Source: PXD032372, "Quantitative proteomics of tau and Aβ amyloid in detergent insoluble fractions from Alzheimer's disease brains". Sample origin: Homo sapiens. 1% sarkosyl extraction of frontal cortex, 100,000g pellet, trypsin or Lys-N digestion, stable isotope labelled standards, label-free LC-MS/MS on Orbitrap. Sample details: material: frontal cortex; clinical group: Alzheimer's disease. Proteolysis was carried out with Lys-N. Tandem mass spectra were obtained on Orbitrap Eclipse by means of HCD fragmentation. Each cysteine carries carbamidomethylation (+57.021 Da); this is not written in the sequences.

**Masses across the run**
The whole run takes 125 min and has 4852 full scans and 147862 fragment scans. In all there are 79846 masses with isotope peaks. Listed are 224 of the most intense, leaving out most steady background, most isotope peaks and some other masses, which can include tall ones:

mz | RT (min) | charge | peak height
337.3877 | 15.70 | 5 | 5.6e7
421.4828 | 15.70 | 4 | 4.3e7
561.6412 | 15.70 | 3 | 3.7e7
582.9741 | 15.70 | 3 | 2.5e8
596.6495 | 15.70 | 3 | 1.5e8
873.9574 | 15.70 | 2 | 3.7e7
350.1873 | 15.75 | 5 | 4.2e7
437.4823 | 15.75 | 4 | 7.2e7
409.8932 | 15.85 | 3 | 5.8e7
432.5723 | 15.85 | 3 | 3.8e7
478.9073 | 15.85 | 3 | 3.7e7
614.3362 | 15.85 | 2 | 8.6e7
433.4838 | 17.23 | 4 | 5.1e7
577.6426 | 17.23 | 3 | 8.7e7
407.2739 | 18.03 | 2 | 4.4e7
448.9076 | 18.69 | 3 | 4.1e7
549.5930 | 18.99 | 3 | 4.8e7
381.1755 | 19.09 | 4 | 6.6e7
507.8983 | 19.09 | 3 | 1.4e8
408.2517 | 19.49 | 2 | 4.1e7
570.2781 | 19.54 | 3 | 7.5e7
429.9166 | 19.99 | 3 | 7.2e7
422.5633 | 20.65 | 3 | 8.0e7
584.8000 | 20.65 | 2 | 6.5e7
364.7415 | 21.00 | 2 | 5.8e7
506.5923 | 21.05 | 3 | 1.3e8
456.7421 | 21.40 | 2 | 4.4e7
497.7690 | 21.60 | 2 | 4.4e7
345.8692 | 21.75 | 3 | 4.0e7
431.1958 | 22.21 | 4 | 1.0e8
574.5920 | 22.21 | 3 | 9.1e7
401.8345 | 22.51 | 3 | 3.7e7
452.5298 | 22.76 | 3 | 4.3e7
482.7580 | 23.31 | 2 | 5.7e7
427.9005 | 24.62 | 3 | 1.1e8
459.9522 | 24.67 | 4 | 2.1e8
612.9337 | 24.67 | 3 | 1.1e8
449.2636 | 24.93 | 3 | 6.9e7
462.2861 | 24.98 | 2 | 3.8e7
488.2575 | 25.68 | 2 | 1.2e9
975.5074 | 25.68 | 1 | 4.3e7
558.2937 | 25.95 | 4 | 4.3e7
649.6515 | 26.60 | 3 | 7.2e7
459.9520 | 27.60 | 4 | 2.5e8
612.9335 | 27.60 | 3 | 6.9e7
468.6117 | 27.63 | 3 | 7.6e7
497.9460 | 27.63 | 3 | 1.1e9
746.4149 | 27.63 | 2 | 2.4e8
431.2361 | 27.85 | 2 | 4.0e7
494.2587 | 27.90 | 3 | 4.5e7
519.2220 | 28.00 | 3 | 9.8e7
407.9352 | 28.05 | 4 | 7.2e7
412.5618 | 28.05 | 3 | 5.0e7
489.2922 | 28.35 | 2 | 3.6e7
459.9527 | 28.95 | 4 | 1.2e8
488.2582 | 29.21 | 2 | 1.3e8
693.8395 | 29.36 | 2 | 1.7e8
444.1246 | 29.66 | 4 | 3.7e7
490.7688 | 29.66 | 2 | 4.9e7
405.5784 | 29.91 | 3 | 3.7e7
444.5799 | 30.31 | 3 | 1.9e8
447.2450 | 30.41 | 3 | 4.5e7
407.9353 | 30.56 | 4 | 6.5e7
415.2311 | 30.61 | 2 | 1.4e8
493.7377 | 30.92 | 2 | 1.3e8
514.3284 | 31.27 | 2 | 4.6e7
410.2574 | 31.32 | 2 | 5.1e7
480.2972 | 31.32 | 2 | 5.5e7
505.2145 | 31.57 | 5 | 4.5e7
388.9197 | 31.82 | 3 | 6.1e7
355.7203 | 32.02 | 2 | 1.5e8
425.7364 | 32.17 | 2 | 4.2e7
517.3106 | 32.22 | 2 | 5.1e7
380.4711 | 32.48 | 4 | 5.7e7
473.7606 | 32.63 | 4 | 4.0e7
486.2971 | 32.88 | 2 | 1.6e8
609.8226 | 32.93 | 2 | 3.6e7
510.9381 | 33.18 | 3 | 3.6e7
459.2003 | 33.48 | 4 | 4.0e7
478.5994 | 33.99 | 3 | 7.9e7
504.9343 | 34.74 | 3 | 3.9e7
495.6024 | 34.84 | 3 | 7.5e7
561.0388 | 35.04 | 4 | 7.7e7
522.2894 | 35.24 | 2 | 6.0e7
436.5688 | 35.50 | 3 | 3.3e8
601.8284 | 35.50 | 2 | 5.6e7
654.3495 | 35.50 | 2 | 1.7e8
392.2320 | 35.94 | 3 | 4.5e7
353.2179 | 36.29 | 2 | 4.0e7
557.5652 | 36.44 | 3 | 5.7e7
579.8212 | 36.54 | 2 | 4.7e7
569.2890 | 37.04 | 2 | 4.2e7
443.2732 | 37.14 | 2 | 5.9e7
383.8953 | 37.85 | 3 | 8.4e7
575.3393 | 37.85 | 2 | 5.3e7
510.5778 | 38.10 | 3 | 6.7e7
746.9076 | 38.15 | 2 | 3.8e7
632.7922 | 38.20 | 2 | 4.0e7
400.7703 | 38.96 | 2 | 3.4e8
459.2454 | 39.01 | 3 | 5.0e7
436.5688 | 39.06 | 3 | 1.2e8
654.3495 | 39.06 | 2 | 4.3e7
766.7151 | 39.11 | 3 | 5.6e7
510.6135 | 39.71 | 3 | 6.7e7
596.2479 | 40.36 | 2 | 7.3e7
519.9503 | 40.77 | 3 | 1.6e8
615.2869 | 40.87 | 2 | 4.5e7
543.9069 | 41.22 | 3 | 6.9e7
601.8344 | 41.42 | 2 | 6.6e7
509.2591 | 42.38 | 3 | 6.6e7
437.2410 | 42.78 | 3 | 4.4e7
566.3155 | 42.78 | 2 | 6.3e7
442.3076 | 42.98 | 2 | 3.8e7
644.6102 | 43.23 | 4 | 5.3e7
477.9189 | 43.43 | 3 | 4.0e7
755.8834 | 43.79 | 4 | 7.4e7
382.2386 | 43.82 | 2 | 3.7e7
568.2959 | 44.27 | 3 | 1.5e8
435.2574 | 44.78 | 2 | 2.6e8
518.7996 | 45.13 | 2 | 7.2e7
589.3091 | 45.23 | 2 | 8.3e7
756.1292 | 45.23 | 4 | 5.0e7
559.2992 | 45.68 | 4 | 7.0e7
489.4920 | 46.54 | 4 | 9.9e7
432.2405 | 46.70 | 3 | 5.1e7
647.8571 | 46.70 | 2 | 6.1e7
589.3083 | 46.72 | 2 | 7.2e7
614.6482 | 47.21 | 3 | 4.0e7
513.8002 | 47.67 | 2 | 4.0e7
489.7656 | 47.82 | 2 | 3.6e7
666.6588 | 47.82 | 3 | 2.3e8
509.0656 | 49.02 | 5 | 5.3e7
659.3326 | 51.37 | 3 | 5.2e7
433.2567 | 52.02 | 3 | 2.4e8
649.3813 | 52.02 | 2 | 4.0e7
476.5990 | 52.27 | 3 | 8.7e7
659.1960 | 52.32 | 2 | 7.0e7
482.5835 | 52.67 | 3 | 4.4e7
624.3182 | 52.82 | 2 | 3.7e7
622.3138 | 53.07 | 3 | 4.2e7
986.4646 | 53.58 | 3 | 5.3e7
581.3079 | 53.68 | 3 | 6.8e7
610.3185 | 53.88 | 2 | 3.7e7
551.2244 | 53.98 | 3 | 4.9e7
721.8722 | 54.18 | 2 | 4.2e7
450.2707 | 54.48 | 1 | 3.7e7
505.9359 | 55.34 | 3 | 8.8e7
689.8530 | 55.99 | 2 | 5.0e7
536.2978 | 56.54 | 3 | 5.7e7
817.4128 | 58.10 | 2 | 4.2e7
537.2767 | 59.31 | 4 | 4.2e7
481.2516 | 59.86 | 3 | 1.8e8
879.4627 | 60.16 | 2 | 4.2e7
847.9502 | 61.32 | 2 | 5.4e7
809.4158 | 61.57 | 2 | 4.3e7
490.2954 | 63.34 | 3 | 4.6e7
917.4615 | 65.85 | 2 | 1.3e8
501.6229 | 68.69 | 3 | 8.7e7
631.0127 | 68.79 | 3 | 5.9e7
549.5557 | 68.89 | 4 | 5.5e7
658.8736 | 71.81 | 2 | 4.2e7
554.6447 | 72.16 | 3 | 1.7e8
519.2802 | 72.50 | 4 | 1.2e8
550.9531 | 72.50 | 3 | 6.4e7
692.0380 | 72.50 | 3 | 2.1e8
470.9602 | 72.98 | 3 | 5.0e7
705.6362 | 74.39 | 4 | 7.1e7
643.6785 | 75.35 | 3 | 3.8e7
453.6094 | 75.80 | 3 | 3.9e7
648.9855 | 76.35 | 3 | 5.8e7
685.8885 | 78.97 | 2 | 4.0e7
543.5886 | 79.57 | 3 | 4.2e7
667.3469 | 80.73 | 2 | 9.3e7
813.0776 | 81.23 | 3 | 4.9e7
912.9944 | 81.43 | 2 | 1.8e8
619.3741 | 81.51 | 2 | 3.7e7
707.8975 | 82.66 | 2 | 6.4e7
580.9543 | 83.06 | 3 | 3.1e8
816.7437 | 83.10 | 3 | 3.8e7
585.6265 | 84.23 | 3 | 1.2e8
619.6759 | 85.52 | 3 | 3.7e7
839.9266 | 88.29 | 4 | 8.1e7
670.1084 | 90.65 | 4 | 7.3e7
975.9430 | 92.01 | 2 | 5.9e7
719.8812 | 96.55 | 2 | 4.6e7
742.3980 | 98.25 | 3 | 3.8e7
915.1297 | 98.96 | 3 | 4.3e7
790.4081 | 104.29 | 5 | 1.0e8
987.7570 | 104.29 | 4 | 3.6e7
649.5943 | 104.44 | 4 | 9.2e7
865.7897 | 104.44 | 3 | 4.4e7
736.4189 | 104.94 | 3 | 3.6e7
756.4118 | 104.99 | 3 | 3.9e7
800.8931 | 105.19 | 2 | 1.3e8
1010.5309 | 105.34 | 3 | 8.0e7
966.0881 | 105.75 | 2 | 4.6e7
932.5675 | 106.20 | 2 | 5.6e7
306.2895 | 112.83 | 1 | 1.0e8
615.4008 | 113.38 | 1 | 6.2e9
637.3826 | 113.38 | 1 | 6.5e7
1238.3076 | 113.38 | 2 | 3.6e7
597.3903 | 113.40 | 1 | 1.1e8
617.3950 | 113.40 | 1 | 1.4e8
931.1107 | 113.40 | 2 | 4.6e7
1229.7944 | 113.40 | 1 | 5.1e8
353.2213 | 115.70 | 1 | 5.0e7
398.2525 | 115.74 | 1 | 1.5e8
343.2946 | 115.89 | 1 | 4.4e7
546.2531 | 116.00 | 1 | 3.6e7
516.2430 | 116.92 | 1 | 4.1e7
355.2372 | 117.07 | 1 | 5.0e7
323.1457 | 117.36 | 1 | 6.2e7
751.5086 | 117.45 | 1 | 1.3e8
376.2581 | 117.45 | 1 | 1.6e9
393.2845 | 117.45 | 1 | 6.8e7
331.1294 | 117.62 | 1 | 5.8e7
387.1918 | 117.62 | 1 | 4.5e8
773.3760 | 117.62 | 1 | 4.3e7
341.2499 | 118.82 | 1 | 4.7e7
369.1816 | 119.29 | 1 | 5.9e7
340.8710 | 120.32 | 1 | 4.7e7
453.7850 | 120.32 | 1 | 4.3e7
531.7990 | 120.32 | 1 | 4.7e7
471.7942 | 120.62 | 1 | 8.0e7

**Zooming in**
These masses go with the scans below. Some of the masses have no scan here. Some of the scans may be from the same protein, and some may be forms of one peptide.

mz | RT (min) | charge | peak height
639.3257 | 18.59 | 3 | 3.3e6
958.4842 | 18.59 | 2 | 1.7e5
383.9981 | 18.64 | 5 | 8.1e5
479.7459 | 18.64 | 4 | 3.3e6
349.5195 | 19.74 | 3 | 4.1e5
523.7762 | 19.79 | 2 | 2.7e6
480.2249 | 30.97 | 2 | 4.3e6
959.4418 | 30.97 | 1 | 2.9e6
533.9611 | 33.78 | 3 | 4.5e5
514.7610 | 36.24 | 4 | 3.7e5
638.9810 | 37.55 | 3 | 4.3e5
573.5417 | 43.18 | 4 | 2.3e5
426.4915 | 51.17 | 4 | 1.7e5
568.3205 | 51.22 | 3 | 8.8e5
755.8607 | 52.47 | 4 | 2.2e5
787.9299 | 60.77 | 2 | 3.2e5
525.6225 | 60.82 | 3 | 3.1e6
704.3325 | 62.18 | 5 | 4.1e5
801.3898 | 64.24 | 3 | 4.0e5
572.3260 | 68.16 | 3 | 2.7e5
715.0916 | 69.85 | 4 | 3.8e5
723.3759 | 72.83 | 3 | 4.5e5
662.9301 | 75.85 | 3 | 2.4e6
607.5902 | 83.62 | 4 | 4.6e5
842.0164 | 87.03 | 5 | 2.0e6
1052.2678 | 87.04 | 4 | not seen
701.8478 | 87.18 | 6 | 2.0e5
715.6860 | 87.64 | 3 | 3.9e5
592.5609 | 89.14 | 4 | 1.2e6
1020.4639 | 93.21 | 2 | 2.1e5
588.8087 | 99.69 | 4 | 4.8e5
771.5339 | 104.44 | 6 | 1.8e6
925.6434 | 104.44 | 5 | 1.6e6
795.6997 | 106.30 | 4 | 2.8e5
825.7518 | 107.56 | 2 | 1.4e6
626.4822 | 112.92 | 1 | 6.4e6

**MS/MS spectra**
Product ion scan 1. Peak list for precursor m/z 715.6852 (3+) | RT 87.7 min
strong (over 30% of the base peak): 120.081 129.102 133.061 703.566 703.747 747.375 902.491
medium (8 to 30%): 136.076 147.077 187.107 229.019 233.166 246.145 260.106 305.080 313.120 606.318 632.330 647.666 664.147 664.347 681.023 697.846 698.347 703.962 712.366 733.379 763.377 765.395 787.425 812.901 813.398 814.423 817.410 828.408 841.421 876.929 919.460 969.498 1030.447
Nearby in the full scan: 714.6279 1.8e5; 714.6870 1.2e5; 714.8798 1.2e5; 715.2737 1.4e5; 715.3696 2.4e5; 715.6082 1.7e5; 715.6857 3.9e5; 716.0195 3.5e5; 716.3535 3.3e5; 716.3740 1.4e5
Labelled peaks: 120.08 b2-H2O^2, 133.06 y1, 136.08 Y immonium, 246.15 y2, 697.85 b12^2, 712.37 b7, 747.38 b13^2, 812.90 b14^2, 813.40 b14^2+i, 841.42 b8, 876.93 b15^2, 969.50 b9
Best hit: KQGVNNAEKFDYVMQFLN 99%

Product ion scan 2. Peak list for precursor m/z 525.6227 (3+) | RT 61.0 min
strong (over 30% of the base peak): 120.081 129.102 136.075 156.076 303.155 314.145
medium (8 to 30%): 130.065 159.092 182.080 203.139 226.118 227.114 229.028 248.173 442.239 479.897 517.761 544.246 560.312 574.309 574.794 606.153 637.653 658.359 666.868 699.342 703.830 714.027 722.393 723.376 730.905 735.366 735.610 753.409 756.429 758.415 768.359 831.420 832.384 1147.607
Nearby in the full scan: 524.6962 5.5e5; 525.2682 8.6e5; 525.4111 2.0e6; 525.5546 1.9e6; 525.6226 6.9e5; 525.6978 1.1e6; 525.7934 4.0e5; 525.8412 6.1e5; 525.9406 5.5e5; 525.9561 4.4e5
Labelled peaks: 120.08 b2-H2O^2, 136.08 Y immonium, 203.14 y2, 517.76 b10^2, 574.31 b11^2, 756.43 b8, 1147.61 b11
Best hit: KQSGGKVADYIPQLA 90%

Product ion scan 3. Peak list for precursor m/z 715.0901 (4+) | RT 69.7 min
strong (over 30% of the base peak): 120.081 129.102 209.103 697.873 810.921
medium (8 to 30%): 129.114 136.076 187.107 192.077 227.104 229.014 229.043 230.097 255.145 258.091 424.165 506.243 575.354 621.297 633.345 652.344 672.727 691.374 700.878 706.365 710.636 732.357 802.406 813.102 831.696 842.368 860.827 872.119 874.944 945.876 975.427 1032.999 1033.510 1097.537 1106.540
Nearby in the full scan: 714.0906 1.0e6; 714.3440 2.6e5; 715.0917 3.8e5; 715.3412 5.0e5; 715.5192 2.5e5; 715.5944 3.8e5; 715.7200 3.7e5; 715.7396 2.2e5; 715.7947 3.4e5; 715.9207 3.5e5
Labelled peaks: 120.08 F immonium, 129.11 R immonium, 187.11 y2, 227.10 internal EP, 230.10 internal PC-CO, 258.09 internal PC, 633.35 b11^2, 697.87 b12^2, 802.41 b14-NH3^2, 810.92 b14^2, 874.94 b15^2, 1033.00 b19^2, 1097.54 b20-H2O^2, 1106.54 b20^2
Best hit: KPKPREPFDLGEPEQSN(deam)GGFPCTTAP 90%

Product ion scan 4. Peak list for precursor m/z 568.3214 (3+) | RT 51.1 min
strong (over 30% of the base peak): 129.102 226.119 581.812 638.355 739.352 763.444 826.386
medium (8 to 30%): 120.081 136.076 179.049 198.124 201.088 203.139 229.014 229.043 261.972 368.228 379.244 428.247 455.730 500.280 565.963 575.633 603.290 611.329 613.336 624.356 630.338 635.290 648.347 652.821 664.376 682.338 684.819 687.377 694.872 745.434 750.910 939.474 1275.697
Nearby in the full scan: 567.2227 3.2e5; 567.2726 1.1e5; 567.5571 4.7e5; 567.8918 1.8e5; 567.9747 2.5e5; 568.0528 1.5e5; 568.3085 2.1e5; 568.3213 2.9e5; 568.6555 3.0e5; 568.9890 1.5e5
Relative to scan 2, this peptide measures about 128.10 Da heavier. The peaks in common include scan 2's y2. Shifted by that mass, divided by the ion's charge: that scan's b10^2 to 581.81 (b11^2 here), b11 to 1275.70 (b12 here), b11^2 to 638.36 (b12^2 here).
Labelled peaks: 129.10 b2^2, 136.08 Y immonium, 203.14 y2, 368.23 b3-NH3, 428.25 y4, 500.28 b10^2, 581.81 b11^2, 638.36 b12^2, 687.38 y6-NH3, 750.91 b14^2, 1275.70 b12
Best hit: KKQSGGKVADYIPQLA 90%

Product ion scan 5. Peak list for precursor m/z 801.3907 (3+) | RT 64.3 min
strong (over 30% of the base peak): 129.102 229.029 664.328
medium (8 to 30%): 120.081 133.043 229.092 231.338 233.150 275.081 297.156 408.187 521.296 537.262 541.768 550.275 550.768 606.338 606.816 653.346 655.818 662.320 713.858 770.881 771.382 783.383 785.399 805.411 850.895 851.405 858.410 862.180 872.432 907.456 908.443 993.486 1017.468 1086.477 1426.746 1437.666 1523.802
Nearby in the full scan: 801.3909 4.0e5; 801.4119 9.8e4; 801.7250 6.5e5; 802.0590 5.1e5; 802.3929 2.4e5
Labelled peaks: 133.04 C(cam) immonium, 233.15 y2, 541.77 b11-NH3^2, 550.28 b11^2, 606.82 b12^2, 655.82 b13-NH3^2, 664.33 b13^2, 713.86 b14^2, 770.88 b15^2, 771.38 b15^2+i, 850.90 b16^2, 907.46 b17^2, 1426.75 b14
Best hit: KLEGGKGDQADLDVNCLQNNLT 90%

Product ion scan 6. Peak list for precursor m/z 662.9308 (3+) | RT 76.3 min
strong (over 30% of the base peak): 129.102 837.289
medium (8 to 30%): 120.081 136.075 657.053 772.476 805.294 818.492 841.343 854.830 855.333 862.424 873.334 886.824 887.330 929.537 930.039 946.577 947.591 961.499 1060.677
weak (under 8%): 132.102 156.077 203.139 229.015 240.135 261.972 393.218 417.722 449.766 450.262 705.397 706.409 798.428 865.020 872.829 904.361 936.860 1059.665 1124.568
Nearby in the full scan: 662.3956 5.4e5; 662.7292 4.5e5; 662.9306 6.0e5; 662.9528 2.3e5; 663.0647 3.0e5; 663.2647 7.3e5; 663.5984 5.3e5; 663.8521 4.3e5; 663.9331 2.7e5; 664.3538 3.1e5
Labelled peaks: no assignments
Best hit: unassigned

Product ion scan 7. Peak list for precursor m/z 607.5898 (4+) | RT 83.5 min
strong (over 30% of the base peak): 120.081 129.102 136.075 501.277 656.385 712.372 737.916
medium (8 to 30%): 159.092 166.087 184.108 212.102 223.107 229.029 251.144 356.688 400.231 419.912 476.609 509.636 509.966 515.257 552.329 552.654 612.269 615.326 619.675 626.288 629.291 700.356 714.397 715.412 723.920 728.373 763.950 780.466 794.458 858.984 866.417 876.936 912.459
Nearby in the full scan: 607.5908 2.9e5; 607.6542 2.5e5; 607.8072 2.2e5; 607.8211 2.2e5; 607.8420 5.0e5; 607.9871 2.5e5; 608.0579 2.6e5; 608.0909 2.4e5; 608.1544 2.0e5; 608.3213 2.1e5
Labelled peaks: 136.08 Y immonium, 184.11 internal PN-CO, 212.10 internal PN, 251.14 y5^2, 356.69 y7^2, 501.28 y5, 615.33 y6, 656.39 b12^2, 712.37 y7, 737.92 b13^2, 794.46 b14^2
Best hit: KAVTEVLARTIEYLQPNPASRA 90%

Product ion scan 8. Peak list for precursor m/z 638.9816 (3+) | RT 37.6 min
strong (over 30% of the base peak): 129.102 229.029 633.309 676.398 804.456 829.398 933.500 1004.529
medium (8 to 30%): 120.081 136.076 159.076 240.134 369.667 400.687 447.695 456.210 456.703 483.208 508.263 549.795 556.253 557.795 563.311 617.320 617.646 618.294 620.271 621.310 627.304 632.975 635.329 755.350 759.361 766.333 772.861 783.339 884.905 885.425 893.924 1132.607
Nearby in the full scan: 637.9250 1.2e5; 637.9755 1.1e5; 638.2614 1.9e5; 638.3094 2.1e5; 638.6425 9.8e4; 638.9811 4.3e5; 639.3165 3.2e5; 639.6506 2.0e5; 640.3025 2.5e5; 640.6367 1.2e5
Labelled peaks: 240.13 b2-H2O, 447.70 b7-NH3^2, 456.21 b7^2, 483.21 b8-NH3^2, 556.25 b9^2, 557.80 y10-H2O^2, 563.31 y5, 620.27 b10^2, 632.98 precursor-H2O^3, 633.31 precursor-NH3^3, 635.33 y11^2, 676.40 y6, 755.35 a6, 766.33 b6-NH3, 772.86 y13^2, 783.34 b6, 804.46 y7, 829.40 y14^2, 884.91 y15-H2O^2, 885.43 y15-NH3^2, 893.92 y15^2, 933.50 y8, 1004.53 y9, 1132.61 y10
Best hit: KEICDHQAEQLSRTSL 99%

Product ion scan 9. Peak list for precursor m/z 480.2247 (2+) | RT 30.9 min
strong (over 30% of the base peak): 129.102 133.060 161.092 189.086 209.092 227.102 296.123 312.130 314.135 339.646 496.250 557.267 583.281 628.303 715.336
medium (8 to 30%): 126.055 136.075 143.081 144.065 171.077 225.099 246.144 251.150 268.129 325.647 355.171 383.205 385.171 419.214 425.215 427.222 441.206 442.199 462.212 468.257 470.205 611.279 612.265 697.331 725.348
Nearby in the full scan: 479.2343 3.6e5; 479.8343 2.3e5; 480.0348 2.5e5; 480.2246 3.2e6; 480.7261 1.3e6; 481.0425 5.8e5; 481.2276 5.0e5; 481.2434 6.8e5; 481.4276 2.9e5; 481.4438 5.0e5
Labelled peaks: 133.06 y1, 144.07 b1, 161.09 internal TS-CO, 171.08 internal TS-H2O, 189.09 internal TS, 225.10 internal SH, 227.10 b2-H2O, 246.14 y2, 251.15 internal HL, 312.13 internal SSH, 314.14 b3-H2O, 383.21 y3, 385.17 b4-H2O, 425.22 internal SSHL, 557.27 y5, 611.28 y6-NH3, 628.30 y6, 697.33 y7-H2O, 715.34 y7
Best hit: (ac)-TTSASSHLN 99%

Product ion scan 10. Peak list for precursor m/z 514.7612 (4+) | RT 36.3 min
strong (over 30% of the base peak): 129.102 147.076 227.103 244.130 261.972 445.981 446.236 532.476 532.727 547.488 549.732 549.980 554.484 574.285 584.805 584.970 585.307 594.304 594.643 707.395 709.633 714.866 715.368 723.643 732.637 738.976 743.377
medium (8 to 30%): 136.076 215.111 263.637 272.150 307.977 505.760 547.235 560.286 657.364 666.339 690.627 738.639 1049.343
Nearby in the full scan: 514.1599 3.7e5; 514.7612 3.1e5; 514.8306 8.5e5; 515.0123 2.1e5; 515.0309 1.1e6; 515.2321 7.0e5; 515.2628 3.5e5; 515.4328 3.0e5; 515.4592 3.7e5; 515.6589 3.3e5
Labelled peaks: no assignments
Best hit: no confident match

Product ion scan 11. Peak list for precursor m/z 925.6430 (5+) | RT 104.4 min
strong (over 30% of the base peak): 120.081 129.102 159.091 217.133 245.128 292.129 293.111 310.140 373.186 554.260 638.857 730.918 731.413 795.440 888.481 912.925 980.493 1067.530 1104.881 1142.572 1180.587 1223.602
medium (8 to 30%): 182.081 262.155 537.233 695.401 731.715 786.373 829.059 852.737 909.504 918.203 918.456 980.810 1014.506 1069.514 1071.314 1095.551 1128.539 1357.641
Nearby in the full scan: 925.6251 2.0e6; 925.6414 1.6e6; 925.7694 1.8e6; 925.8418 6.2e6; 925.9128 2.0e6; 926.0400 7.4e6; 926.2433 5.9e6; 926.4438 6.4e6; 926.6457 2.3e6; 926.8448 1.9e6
Labelled peaks: 120.08 F immonium, 129.10 b2^2, 182.08 y1, 217.13 internal PF-CO, 245.13 internal PF, 292.13 y2-H2O, 293.11 y2-NH3, 310.14 y2, 373.19 internal PFQ, 537.23 y4-NH3, 554.26 y4, 829.06 b21^3, 852.74 b22^3, 912.93 b15^2, 1104.88 b28^3, 1142.57 b29^3, 1180.59 b30^3, 1223.60 b31^3, 1357.64 b35^3
Best hit: KKGYFEDRRPSANCDPFSVTEALIRTCLLNETGDEPFQY 90%

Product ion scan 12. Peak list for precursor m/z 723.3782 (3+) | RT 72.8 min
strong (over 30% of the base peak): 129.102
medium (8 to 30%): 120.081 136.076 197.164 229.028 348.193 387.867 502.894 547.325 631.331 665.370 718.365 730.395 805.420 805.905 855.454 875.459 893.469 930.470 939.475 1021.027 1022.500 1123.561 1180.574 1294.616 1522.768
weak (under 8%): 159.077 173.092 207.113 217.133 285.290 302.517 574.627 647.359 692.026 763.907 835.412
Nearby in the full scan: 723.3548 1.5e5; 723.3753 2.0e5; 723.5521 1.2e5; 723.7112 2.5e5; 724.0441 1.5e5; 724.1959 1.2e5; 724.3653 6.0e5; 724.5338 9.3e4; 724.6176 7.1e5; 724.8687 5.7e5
Labelled peaks: 136.08 Y immonium, 348.19 internal YAI, 547.33 b5, 631.33 y5, 730.40 y6, 875.46 b8, 893.47 y7, 930.47 y17-NH3^2, 1022.50 y8, 1123.56 y9, 1180.57 y10
Best hit: KYAIAVNDLGTEYVHRYVG 90%

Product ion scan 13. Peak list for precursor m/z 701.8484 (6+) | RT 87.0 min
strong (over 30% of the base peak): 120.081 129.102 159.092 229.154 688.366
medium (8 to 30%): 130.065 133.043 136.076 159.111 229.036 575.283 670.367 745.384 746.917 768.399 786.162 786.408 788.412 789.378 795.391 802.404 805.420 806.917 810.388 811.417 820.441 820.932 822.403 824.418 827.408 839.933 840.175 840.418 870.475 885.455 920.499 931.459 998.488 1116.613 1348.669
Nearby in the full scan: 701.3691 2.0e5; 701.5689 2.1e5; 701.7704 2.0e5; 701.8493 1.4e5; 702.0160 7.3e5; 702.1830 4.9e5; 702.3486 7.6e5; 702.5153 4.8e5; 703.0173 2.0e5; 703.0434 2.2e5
Labelled peaks: 120.08 F immonium, 133.04 C(cam) immonium, 159.09 W immonium, 229.15 y2, 575.28 b5, 670.37 b6-H2O, 688.37 b6, 788.41 y13^2, 931.46 b8, 1348.67 y11
Best hit: KFSPDLWGVSVCTVDGQRHSTGDTKVPFCLQSCVKPL 60%

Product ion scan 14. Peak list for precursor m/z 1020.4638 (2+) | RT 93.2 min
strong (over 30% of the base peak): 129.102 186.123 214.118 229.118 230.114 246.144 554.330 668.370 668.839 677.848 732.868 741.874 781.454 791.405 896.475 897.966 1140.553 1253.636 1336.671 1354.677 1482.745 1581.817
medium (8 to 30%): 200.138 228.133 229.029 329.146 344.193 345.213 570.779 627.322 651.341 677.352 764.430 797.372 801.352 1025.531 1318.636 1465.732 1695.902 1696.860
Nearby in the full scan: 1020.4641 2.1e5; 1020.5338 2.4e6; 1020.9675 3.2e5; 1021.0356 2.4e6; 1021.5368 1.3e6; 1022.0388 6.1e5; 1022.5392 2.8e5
Labelled peaks: 797.37 b8-H2O, 1318.64 b13
Best hit: KELGGESNFGDALLDAGESM 60%
Likely co-fragmented peptide: KQSPINIDEDLTQVNVNL, 2+, precursor 1020.53. Ions: 246.14 y2, 344.19 b3, 345.21 y3, 554.33 b5, 668.37 b6, 781.45 b7, 1025.53 b9, 1140.55 b10, 1253.64 b11, 1354.68 b12, 1482.75 b13, 1581.82 b14

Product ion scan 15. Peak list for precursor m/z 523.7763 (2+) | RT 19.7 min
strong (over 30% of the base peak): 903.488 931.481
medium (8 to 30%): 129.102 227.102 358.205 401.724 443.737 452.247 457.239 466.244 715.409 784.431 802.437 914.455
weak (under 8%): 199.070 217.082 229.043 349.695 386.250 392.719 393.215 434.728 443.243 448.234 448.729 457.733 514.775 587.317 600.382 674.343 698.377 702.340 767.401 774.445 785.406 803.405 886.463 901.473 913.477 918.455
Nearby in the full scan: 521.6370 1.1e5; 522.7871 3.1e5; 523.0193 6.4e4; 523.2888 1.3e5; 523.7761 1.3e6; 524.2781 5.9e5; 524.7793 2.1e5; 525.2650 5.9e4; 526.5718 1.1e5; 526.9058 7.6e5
Labelled peaks: 199.07 internal SE-H2O, 217.08 internal SE, 227.10 y2-H2O, 349.70 b6-NH3^2, 358.21 b6^2, 386.25 b3, 392.72 b7-H2O^2, 393.22 b7-NH3^2, 401.72 b7^2, 457.24 b8-H2O^2, 457.73 b8-NH3^2, 466.24 b8^2, 514.78 precursor-H2O^2, 600.38 b5, 698.38 b6-NH3, 715.41 b6, 774.45 a7, 784.43 b7-H2O, 785.41 b7-NH3, 802.44 b7, 903.49 a8, 913.48 b8-H2O, 914.46 b8-NH3, 918.46 y8, 931.48 b8
Best hit: KTRTLDSEP 99%

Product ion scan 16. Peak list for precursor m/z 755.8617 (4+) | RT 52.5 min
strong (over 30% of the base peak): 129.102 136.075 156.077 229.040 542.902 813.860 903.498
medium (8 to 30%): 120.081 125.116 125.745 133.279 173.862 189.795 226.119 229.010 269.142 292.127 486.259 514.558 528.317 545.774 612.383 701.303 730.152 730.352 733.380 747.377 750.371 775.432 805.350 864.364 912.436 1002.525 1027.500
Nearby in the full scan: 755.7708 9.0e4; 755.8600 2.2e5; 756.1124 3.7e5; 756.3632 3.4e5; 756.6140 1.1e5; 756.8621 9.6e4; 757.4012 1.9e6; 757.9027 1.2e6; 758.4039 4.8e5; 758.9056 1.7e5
Labelled peaks: 136.08 Y immonium, 156.08 y1, 226.12 internal PQ, 292.13 internal YQ, 542.90 y15^3, 612.38 b5, 701.30 y13^2, 775.43 b6, 805.35 y15-NH3^2, 813.86 y15^2, 864.36 y16^2, 903.50 b7, 912.44 y8, 1027.50 y9
Best hit: KILQEYQVQYTPQGDSDN(deam)GKENQTVH 65% / KILQEYQVQYTPQGDSDNGKEN(deam)QTVH 10%
Too few site-determining ions to place the modification firmly.

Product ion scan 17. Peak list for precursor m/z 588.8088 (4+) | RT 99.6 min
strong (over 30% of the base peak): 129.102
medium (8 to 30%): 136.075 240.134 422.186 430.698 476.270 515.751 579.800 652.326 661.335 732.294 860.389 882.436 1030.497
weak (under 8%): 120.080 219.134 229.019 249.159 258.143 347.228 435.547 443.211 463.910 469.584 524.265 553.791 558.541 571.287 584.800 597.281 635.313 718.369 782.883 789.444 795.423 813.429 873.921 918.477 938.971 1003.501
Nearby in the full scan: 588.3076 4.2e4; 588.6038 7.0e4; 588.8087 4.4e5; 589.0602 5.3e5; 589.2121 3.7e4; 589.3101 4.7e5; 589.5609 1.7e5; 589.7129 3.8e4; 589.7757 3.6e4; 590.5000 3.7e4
Labelled peaks: 136.08 Y immonium, 219.13 y2, 240.13 internal EK-H2O, 258.14 internal EK, 347.23 y3, 422.19 b7-NH3^2, 430.70 b7^2, 443.21 internal IEEA, 476.27 y4, 515.75 b9^2, 571.29 b10-NH3^2, 579.80 b10^2, 652.33 b11-H2O^2, 661.34 b11^2, 718.37 y18^3, 789.44 y7, 795.42 y14-H2O^2, 860.39 b7, 873.92 b15-NH3^2, 882.44 b15^2, 918.48 y8, 938.97 b16^2, 1003.50 b17^2, 1030.50 b9
Best hit: KAMREEN(deam)GLKYIEEAIEKLS 95%

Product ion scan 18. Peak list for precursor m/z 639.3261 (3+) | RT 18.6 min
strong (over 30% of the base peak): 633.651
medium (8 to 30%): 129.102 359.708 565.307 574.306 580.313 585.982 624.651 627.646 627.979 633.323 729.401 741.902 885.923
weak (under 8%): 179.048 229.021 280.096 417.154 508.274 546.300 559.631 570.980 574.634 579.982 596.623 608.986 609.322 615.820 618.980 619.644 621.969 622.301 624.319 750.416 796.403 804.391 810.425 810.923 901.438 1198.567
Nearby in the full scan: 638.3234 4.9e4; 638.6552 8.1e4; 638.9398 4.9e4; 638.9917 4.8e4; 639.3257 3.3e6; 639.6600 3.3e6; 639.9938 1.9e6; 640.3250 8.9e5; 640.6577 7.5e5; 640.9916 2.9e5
Labelled peaks: 179.05 y1, 280.10 y2, 359.71 b5^2, 417.15 y3, 508.27 b8^2, 615.82 b10^2, 633.32 precursor-H2O^3, 633.65 precursor-NH3^3, 741.90 b12-NH3^2, 750.42 b12^2, 804.39 y13-NH3^2, 810.43 b13-NH3^2, 810.92 b13-NH3^2+i, 885.92 y14-NH3^2, 901.44 y7, 1198.57 y10
Best hit: KYNRRPAETNLRHTC 90%

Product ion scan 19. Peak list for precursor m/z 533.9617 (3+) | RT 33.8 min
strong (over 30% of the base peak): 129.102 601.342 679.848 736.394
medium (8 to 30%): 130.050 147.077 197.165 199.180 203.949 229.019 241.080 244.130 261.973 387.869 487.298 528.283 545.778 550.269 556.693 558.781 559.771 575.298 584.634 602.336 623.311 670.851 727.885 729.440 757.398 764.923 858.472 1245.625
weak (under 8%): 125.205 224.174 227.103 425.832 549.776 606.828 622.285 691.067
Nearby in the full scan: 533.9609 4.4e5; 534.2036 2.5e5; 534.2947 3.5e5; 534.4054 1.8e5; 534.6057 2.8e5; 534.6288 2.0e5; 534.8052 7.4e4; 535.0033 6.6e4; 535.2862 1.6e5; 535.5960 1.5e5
Labelled peaks: 130.05 y1-NH3, 147.08 y1, 224.17 b2-H2O, 487.30 y4, 528.28 precursor-NH3^3, 549.78 y9-H2O^2, 550.27 y9-NH3^2, 558.78 y9^2, 601.34 y5, 623.31 y10^2, 670.85 b11^2, 679.85 y11^2, 727.89 y12-NH3^2, 729.44 y6, 736.39 y12^2, 858.47 y7, 1245.63 y10
Best hit: KLLEEEEKNARLQ 99%

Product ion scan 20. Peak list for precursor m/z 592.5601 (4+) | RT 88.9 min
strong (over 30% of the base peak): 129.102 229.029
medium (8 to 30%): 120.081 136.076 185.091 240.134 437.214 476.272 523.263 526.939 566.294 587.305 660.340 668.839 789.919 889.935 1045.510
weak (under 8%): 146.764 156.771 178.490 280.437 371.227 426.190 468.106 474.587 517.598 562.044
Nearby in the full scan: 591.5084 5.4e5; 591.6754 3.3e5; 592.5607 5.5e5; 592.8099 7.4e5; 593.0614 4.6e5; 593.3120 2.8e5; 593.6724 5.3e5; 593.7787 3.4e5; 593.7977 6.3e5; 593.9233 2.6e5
Compared with scan 17, the neutral mass is about 15.01 Da heavier. Shared peaks include that scan's y4. Shifted by that mass, divided by the ion's charge: that scan's b9 to 1045.51, b9^2 to 523.26, b10^2 to 587.31, b11^2 to 668.84, b15^2 to 889.94.
Labelled peaks: 136.08 Y immonium, 371.23 internal IEK, 476.27 y4, 523.26 b9^2, 526.94 b13^3, 587.31 b10^2, 668.84 b11^2, 889.94 b15^2, 1045.51 b9
Best hit: KAM(ox)REENGLKYIEEAIEKLS 90%

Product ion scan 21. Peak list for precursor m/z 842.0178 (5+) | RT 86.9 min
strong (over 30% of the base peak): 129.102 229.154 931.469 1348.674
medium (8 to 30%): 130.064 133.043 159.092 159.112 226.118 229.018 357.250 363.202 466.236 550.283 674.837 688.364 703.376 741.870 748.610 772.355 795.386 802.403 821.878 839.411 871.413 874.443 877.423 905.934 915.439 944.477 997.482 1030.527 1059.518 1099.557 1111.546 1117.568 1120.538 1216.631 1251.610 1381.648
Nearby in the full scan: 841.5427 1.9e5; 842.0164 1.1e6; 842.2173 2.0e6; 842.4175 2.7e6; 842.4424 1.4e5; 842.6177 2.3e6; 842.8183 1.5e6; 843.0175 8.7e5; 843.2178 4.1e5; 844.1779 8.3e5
Labelled peaks: 133.04 C(cam) immonium, 159.09 W immonium, 229.15 y2, 357.25 y3, 363.20 b3, 466.24 b8^2, 550.28 b10-H2O^2, 674.84 y11^2, 688.36 b6, 703.38 y6, 874.44 b7, 877.42 y23^3, 931.47 b8, 997.48 y26^3, 1030.53 b9, 1059.52 y28^3, 1099.56 b10-H2O, 1111.55 y30^3, 1117.57 b10, 1120.54 b20-NH3^2, 1216.63 b11, 1251.61 y10, 1348.67 y11
Best hit: KFSPDLWGVSVCTVDGQRHSTGDTKVPFCLQSCVKPL 90%

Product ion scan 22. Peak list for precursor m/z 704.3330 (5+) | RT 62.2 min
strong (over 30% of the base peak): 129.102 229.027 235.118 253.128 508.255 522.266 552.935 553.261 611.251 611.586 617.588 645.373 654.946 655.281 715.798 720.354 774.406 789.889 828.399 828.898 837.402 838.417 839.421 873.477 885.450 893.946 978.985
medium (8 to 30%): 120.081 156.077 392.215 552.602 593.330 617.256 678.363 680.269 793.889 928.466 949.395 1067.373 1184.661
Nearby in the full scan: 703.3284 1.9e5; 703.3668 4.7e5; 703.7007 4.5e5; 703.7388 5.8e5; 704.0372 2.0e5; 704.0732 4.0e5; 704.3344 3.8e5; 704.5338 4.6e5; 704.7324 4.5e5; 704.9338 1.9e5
Labelled peaks: 120.08 F immonium, 156.08 y1, 235.12 y2-H2O, 253.13 y2, 508.26 y5, 715.80 y14^2, 720.35 b12^2, 793.89 b13^2, 828.40 b14-H2O^2, 828.90 b14-NH3^2, 837.40 b14^2, 893.95 b15^2, 928.47 b16-H2O^2, 949.40 y9, 978.99 b17-H2O^2
Best hit: KFRTPSELHNDNFSLSTIAEGSHPNDDPSAPH 90%

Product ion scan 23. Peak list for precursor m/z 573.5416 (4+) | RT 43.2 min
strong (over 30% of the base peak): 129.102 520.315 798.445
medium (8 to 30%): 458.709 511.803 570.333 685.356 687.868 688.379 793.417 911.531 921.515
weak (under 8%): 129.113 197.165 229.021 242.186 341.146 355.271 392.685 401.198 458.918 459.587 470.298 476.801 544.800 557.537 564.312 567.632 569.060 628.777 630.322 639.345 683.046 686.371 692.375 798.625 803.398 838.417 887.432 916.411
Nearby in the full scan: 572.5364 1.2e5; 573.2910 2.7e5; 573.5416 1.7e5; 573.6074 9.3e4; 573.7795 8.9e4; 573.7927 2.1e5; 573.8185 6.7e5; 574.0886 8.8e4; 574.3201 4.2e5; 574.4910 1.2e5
Labelled peaks: 129.11 R immonium, 341.15 internal PEN, 392.69 b7-NH3^2, 401.20 b7^2, 458.71 b8^2, 458.92 y11^3, 564.31 y4, 628.78 b11^2, 639.35 y10^2, 687.87 y11^2, 692.38 y5, 793.42 y6, 838.42 y14^2, 916.41 b8, 921.52 y7
Best hit: KRDSQADDPENIKTQELFR selected as M+1 99%

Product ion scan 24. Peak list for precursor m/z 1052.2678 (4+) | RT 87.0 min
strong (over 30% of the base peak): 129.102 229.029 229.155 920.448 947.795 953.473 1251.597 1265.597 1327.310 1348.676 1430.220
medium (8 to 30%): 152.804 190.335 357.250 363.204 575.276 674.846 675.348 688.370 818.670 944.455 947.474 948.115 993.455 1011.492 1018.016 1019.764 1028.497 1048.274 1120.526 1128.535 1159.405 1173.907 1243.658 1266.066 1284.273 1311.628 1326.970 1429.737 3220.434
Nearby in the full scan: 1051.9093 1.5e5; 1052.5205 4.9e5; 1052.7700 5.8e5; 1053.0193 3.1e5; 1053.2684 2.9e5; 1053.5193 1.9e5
Same neutral mass as scan 21, at another charge and at about the same time. The peaks in common include scan 21's b3, b6, y2, y3, y11 and y11^2.
Labelled peaks: 229.16 y2, 357.25 y3, 363.20 b3, 575.28 b5, 674.85 y11^2, 675.35 y11^2+i, 688.37 b6, 920.45 b25^3, 953.47 b26^3, 1120.53 b20-NH3^2, 1265.60 b23^2, 1348.68 y11, 1429.74 y12-H2O
Best hit: KFSPDLWGVSVCTVDGQRHSTGDTKVPFCLQSCVKPL 60%

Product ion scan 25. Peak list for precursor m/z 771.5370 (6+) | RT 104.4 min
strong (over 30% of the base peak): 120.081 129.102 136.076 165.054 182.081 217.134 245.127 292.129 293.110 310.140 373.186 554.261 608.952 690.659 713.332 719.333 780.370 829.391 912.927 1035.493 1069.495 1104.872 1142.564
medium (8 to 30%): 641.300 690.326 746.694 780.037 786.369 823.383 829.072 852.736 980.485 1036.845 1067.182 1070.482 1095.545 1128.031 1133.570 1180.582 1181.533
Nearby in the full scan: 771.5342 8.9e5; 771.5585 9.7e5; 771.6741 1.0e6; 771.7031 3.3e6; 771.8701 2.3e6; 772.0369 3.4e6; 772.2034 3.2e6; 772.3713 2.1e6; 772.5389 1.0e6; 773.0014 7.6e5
The same neutral mass as scan 11, in a different charge state and at about the same time. Shared peaks include that scan's b15^2, b22^3, b28^3, b29^3, b30^3, y1, y2 and y4.
Labelled peaks: 120.08 F immonium, 129.10 b2^2, 136.08 Y immonium, 182.08 y1, 217.13 internal PF-CO, 245.13 internal PF, 292.13 y2-H2O, 293.11 y2-NH3, 310.14 y2, 373.19 internal PFQ, 554.26 y4, 608.95 b15^3, 641.30 b16^3, 690.33 b17^3, 690.66 b17^3+i, 719.33 b18^3, 852.74 b22^3, 912.93 b15^2, 1067.18 b27^3, 1069.50 b18-H2O^2, 1104.87 b28^3, 1128.03 b19^2, 1142.56 b29^3, 1180.58 b30^3
Best hit: KKGYFEDRRPSANCDPFSVTEALIRTCLLNETGDEPFQY 90%

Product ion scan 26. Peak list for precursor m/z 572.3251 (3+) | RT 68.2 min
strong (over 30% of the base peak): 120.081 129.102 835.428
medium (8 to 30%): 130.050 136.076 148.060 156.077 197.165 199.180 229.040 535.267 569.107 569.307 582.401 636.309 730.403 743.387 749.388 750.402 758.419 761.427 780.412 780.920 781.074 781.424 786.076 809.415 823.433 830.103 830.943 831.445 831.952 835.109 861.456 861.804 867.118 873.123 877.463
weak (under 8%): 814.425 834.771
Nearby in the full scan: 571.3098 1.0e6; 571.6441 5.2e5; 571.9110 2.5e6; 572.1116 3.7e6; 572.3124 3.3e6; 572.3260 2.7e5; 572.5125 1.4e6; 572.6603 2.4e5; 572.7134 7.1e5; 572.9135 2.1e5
Labelled peaks: 535.27 y4, 582.40 b5, 636.31 y5, 749.39 y6, 877.46 y7
Best hit: KLLNIQQQLTCSLR 90%

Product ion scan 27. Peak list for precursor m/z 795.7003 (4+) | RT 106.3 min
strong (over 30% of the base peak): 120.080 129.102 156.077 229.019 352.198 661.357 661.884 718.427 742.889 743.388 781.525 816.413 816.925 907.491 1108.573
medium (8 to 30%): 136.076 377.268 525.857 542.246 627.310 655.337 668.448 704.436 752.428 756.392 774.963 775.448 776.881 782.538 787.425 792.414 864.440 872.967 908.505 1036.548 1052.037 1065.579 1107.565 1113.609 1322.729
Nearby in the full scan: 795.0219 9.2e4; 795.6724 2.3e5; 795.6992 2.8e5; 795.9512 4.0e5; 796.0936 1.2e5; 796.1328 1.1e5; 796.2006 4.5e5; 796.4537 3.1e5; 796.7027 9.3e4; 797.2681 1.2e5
Labelled peaks: 120.08 F immonium, 136.08 Y immonium, 156.08 y1, 352.20 y3, 542.25 internal PSLED, 661.36 y12^2, 661.88 b12^2, 668.45 b6, 718.43 b13^2, 742.89 y13^2, 743.39 y13^2+i, 774.96 b14^2, 781.53 b7, 816.41 y14^2, 864.44 y15-NH3^2, 872.97 y15^2, 907.49 y8, 1036.55 y9, 1107.57 y10, 1108.57 y10+i
Best hit: KIKQGLLPSLEDLLFYTIAEGQEKIPVH 90%

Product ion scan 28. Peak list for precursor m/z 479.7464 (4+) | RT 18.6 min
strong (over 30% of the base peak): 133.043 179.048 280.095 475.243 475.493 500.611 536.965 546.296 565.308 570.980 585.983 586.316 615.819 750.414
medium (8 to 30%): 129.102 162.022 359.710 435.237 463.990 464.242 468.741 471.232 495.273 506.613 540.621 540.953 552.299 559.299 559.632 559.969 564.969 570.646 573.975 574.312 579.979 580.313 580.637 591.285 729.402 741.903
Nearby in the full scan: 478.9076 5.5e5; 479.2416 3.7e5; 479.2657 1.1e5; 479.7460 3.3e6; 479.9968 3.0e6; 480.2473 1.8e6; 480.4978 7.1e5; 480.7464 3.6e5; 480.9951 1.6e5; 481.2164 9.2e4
The same neutral mass as scan 18, at another charge and at about the same time. Recurring here: that scan's b5^2, b10^2, b12^2, y1 and y2.
Labelled peaks: 133.04 C(cam) immonium, 179.05 y1, 280.10 y2, 359.71 b5^2, 435.24 b7-NH3^2, 475.24 precursor-H2O^4, 475.49 precursor-NH3^4, 500.61 b12^3, 546.30 b13^3, 579.98 b14^3, 580.31 b14^3+i, 615.82 b10^2, 741.90 b12-NH3^2, 750.41 b12^2
Best hit: KYNRRPAETNLRHTC 90%

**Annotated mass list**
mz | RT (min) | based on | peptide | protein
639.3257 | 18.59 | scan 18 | KYNRRPAETNLRHTC | GLUL
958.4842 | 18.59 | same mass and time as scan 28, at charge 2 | KYNRRPAETNLRHTC | GLUL
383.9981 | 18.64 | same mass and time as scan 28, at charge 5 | KYNRRPAETNLRHTC | GLUL
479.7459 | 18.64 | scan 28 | KYNRRPAETNLRHTC | GLUL
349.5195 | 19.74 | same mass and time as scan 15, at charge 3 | KTRTLDSEP | GLUL
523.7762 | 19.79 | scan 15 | KTRTLDSEP | GLUL
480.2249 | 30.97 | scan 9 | (ac)-TTSASSHLN | GLUL
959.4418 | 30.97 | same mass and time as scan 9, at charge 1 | (ac)-TTSASSHLN | GLUL
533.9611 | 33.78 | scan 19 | KLLEEEEKNARLQ | SPECC1
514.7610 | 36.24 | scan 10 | no label | -
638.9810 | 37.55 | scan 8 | KEICDHQAEQLSRTSL | SPECC1
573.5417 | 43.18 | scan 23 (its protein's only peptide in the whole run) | KRDSQADDPENIKTQELFR selected as M+1 | EIF4G3 (rests on one peptide)
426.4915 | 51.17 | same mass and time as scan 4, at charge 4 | KKQSGGKVADYIPQLA | GLS
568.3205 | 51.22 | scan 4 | KKQSGGKVADYIPQLA | GLS
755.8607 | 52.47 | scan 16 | KILQEYQVQYTPQGDSDN(deam)GKENQTVH (uncertain) | GLS, if the peptide is right
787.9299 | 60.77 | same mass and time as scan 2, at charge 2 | KQSGGKVADYIPQLA | GLS
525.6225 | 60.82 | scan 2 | KQSGGKVADYIPQLA | GLS
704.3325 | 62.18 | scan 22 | KFRTPSELHNDNFSLSTIAEGSHPNDDPSAPH | CSPG5 (or a close relative)
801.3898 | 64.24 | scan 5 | KLEGGKGDQADLDVNCLQNNLT | CSPG5 (or a close relative)
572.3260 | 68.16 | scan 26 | KLLNIQQQLTCSLR | SPECC1
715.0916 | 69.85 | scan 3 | KPKPREPFDLGEPEQSN(deam)GGFPCTTAP | SH3GL1
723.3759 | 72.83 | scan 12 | KYAIAVNDLGTEYVHRYVG | GLS
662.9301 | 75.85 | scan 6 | no label | -
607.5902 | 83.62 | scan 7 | KAVTEVLARTIEYLQPNPASRA | SH3GL1
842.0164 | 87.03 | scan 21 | KFSPDLWGVSVCTVDGQRHSTGDTKVPFCLQSCVKPL | GLS
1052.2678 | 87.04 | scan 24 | KFSPDLWGVSVCTVDGQRHSTGDTKVPFCLQSCVKPL (uncertain) | GLS, if the peptide is right
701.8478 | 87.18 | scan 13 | KFSPDLWGVSVCTVDGQRHSTGDTKVPFCLQSCVKPL (uncertain) | GLS, if the peptide is right
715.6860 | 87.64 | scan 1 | KQGVNNAEKFDYVMQFLN | GLS
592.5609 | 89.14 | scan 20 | KAM(ox)REENGLKYIEEAIEKLS | GLUL
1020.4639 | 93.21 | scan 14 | KELGGESNFGDALLDAGESM (uncertain) | SH3GL1, if the peptide is right
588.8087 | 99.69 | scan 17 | KAMREEN(deam)GLKYIEEAIEKLS | GLUL
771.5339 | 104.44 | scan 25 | KKGYFEDRRPSANCDPFSVTEALIRTCLLNETGDEPFQY | GLUL
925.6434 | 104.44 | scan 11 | KKGYFEDRRPSANCDPFSVTEALIRTCLLNETGDEPFQY | GLUL
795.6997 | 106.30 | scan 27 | KIKQGLLPSLEDLLFYTIAEGQEKIPVH | GLS
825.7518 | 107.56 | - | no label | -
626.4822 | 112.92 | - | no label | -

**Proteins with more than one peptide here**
- Scans 1, 2, 4, 12, 21 and 27: 6 peptides of Glutaminase kidney isoform, mitochondrial (GLS, O94925). These scans cover residues 130-157, 239-310 and 346-363 of its 669 residues. Scans 13, 16 and 24 may belong here too.
- Scans 3 and 7: 2 peptides of Endophilin-A2 (SH3GL1, Q99961). These scans cover residues 45-66 and 256-281 of its 368 residues. Scan 14 may belong here too.
- Scans 5 and 22: 2 peptides of Isoform 2 of Chondroitin sulfate proteoglycan 5 (CSPG5, O95196-2). These scans cover residues 462-493 and 518-539 of its 539 residues. Each could also come from a close relative.
- Scans 8, 19 and 26: 3 peptides of Cytospin-B (SPECC1, Q5M775). These scans cover residues 483-496, 630-645 and 752-764 of its 1068 residues.
- Scans 9, 11, 15, 17, 18, 20, 25 and 28: 5 peptides of Glutamine synthetase (GLUL, P15104). These scans cover residues 2-10, 43-51, 103-117, 259-278 and 333-371 of its 373 residues.